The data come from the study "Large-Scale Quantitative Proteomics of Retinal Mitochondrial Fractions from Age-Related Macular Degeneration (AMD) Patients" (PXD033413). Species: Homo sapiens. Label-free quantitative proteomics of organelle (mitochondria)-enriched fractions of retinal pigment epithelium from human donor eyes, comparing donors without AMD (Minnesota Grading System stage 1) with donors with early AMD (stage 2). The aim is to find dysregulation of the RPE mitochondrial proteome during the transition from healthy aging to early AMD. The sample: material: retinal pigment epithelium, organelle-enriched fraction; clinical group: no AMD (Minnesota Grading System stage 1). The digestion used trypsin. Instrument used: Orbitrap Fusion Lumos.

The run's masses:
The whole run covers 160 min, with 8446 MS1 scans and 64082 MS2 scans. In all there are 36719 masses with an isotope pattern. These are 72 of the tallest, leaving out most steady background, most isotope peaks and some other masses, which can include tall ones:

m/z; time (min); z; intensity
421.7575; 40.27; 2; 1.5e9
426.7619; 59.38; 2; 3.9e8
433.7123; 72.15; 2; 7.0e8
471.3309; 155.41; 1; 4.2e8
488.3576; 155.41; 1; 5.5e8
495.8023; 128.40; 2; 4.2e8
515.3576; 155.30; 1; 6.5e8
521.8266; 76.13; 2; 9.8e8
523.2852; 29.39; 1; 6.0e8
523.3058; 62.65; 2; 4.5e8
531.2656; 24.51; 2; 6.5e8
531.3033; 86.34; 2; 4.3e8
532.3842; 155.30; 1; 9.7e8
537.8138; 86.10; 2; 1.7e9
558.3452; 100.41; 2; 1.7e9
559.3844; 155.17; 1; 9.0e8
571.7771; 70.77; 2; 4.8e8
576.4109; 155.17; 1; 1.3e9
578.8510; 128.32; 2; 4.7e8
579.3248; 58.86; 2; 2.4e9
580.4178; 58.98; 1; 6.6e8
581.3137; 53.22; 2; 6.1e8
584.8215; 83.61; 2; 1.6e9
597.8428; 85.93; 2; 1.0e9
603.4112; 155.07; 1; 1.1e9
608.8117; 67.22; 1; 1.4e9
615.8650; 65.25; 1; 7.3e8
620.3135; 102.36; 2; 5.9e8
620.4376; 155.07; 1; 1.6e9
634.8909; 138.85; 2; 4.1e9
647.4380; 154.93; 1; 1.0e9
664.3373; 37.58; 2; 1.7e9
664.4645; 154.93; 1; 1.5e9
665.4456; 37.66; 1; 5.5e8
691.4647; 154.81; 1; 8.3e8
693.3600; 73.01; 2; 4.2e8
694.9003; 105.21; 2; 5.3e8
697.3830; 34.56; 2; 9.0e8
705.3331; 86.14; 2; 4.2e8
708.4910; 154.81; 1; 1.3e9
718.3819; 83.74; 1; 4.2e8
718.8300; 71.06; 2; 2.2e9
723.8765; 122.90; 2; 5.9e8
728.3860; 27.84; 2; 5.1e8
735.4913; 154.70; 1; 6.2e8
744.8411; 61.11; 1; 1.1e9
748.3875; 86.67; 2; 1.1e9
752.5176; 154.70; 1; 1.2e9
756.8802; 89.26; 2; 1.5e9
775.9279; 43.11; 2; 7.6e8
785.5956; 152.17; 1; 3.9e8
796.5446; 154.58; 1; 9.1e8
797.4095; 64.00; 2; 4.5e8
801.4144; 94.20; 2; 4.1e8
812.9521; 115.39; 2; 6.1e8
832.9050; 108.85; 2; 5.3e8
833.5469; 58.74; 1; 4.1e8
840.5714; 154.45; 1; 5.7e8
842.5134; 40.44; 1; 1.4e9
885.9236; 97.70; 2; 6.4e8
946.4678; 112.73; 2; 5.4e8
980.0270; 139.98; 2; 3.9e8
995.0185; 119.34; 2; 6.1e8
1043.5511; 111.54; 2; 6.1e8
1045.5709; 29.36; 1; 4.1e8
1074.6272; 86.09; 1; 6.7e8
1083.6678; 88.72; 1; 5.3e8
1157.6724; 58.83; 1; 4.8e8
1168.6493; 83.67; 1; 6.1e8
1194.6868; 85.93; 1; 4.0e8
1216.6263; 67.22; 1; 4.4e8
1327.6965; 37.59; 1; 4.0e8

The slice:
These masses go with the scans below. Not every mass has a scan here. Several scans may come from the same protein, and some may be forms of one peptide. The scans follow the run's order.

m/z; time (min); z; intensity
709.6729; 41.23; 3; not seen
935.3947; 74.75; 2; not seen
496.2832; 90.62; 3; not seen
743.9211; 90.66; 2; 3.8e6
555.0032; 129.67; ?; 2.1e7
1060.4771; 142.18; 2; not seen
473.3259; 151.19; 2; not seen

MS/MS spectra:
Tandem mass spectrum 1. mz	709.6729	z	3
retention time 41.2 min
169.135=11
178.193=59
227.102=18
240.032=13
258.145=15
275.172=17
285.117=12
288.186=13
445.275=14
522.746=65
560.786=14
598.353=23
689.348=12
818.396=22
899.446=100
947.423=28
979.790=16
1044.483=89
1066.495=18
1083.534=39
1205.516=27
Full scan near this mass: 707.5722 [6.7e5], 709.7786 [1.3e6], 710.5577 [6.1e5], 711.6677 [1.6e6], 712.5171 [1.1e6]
Best hit: KELGGLEGDPSPEEDEGIQK - 0.90
Ions assigned:
- b9, 899.446
- y9, 1044.483
- y9^2, 522.746
- b11, 1083.534
- y8, 947.423
- b6, 598.353
- y7, 818.396
- int PE, 227.102
- b11-NH3, 1066.495
- y2, 275.172
- b2, 258.145
- y4, 445.275
- y6, 689.348

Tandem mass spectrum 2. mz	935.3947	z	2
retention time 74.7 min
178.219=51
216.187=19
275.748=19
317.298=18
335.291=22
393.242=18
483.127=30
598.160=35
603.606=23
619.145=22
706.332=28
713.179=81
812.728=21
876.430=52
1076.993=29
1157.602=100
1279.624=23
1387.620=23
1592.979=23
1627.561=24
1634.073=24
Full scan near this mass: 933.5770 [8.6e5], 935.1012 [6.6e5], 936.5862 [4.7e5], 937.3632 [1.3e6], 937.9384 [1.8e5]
Best hit: C(pyrocam)DSHDDPALGLVSGQC(cam)R - 0.35
Ions assigned:
- y11, 1157.602
- b6, 713.179
- y8, 876.430
- b5, 598.160
- b4, 483.127
- y6, 706.332

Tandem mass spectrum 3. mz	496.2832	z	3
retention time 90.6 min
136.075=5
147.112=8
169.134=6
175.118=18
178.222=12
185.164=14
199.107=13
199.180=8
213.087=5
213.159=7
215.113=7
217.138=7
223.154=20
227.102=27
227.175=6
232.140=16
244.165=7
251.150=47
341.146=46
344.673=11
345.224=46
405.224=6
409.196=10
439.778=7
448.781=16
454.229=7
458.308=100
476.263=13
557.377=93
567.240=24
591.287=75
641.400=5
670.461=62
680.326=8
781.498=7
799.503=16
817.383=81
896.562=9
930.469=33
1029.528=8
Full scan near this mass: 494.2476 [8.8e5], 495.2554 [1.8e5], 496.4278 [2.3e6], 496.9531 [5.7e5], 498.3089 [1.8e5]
Best hit: HLPGADPELVLLGR - 0.99
Ions assigned:
- y4, 458.308
- y5, 557.377
- b8, 817.383
- b6, 591.287
- y6, 670.461
- b2, 251.150
- y3, 345.224
- int PGAD, 341.146
- b9, 930.469
- int PE, 227.102
- int PGADPE, 567.240
- a2, 223.154
- y1, 175.118
- y7, 799.503
- y2, 232.140
- y8^2, 448.781
- int LV-CO, 185.164
- b5, 476.263
- int PE-CO, 199.107
- b7^2, 344.673
- b8^2, 409.196
- y8, 896.562
- b10, 1029.528
- int LL-CO, 199.180
- y2-NH3, 215.113
- y8-H2O^2, 439.778
- int LV, 213.159
- y7-H2O, 781.498
- b4, 405.224
- int LL, 227.175
- int DP, 213.087

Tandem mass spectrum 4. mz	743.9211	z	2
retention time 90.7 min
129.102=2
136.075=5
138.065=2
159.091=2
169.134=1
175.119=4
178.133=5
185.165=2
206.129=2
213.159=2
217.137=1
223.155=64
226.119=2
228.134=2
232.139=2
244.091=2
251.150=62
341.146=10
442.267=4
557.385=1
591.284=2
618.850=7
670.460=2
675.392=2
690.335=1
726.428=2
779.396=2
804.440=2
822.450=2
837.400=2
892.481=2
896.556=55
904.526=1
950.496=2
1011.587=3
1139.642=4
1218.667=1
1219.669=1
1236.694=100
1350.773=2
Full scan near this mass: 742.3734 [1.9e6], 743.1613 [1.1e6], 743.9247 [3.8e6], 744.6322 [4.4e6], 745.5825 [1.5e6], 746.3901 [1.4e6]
Same neutral mass as scan 3, in a different charge state and at about the same time. Shared peaks include that scan's b2, b6, y1, y2, y6 and y8.
Best hit: HLPGADPELVLLGR - 0.99
Ions assigned:
- y12, 1236.694
- a2, 223.155
- b2, 251.150
- y8, 896.556
- int PGAD, 341.146
- y12^2, 618.850
- y1, 175.119
- y11, 1139.642
- y9, 1011.587
- int LV-CO, 185.165
- y6, 670.460
- int GAD, 244.091
- int PGA, 226.119
- b6, 591.284
- y2, 232.139
- y13^2, 675.392
- int LV, 213.159
- y12-NH3, 1219.669

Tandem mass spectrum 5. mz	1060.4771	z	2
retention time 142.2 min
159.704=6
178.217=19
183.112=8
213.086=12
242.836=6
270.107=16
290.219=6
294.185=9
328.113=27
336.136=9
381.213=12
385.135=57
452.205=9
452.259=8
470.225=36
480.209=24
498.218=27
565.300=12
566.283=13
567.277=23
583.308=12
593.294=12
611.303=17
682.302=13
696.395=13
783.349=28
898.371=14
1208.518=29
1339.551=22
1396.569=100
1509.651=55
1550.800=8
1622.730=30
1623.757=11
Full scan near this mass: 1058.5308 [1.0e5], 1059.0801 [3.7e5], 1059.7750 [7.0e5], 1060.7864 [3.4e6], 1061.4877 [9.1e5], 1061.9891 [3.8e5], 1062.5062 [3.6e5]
Best hit: GPDDILLGMFYDTDDASFK - 0.99
Ions assigned:
- y12, 1396.569
- b4, 385.135
- y13, 1509.651
- a5, 470.225
- y14, 1622.730
- y10, 1208.518
- y7, 783.349
- b5, 498.218
- int PDD, 328.113
- b5-H2O, 480.209
- y5, 567.277
- y11, 1339.551
- b6, 611.303
- b3, 270.107
- y8, 898.371
- y6, 682.302
- a6, 583.308
- b6-H2O, 593.294
- int PD, 213.086
- y3, 381.213
- y2, 294.185
- int GMF, 336.136

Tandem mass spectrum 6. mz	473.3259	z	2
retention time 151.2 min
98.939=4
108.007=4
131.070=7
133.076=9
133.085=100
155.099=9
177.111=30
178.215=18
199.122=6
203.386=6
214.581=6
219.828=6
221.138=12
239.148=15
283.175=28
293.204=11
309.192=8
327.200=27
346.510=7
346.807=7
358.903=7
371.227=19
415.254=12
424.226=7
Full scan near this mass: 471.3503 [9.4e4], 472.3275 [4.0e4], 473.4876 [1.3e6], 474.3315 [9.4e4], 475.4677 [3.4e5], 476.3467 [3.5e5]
Best hit: unassigned

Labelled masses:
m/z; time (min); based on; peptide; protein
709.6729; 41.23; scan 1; KELGGLEGDPSPEEDEGIQK; CNPY3
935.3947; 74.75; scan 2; C(pyrocam)DSHDDPALGLVSGQC(cam)R (only a guess); LAMB2, if the peptide is right
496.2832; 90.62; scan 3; HLPGADPELVLLGR; SELENOM
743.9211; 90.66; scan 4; HLPGADPELVLLGR; SELENOM
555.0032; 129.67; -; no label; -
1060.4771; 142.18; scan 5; GPDDILLGMFYDTDDASFK; CD302 (or a close relative)
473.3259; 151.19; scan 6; no label; -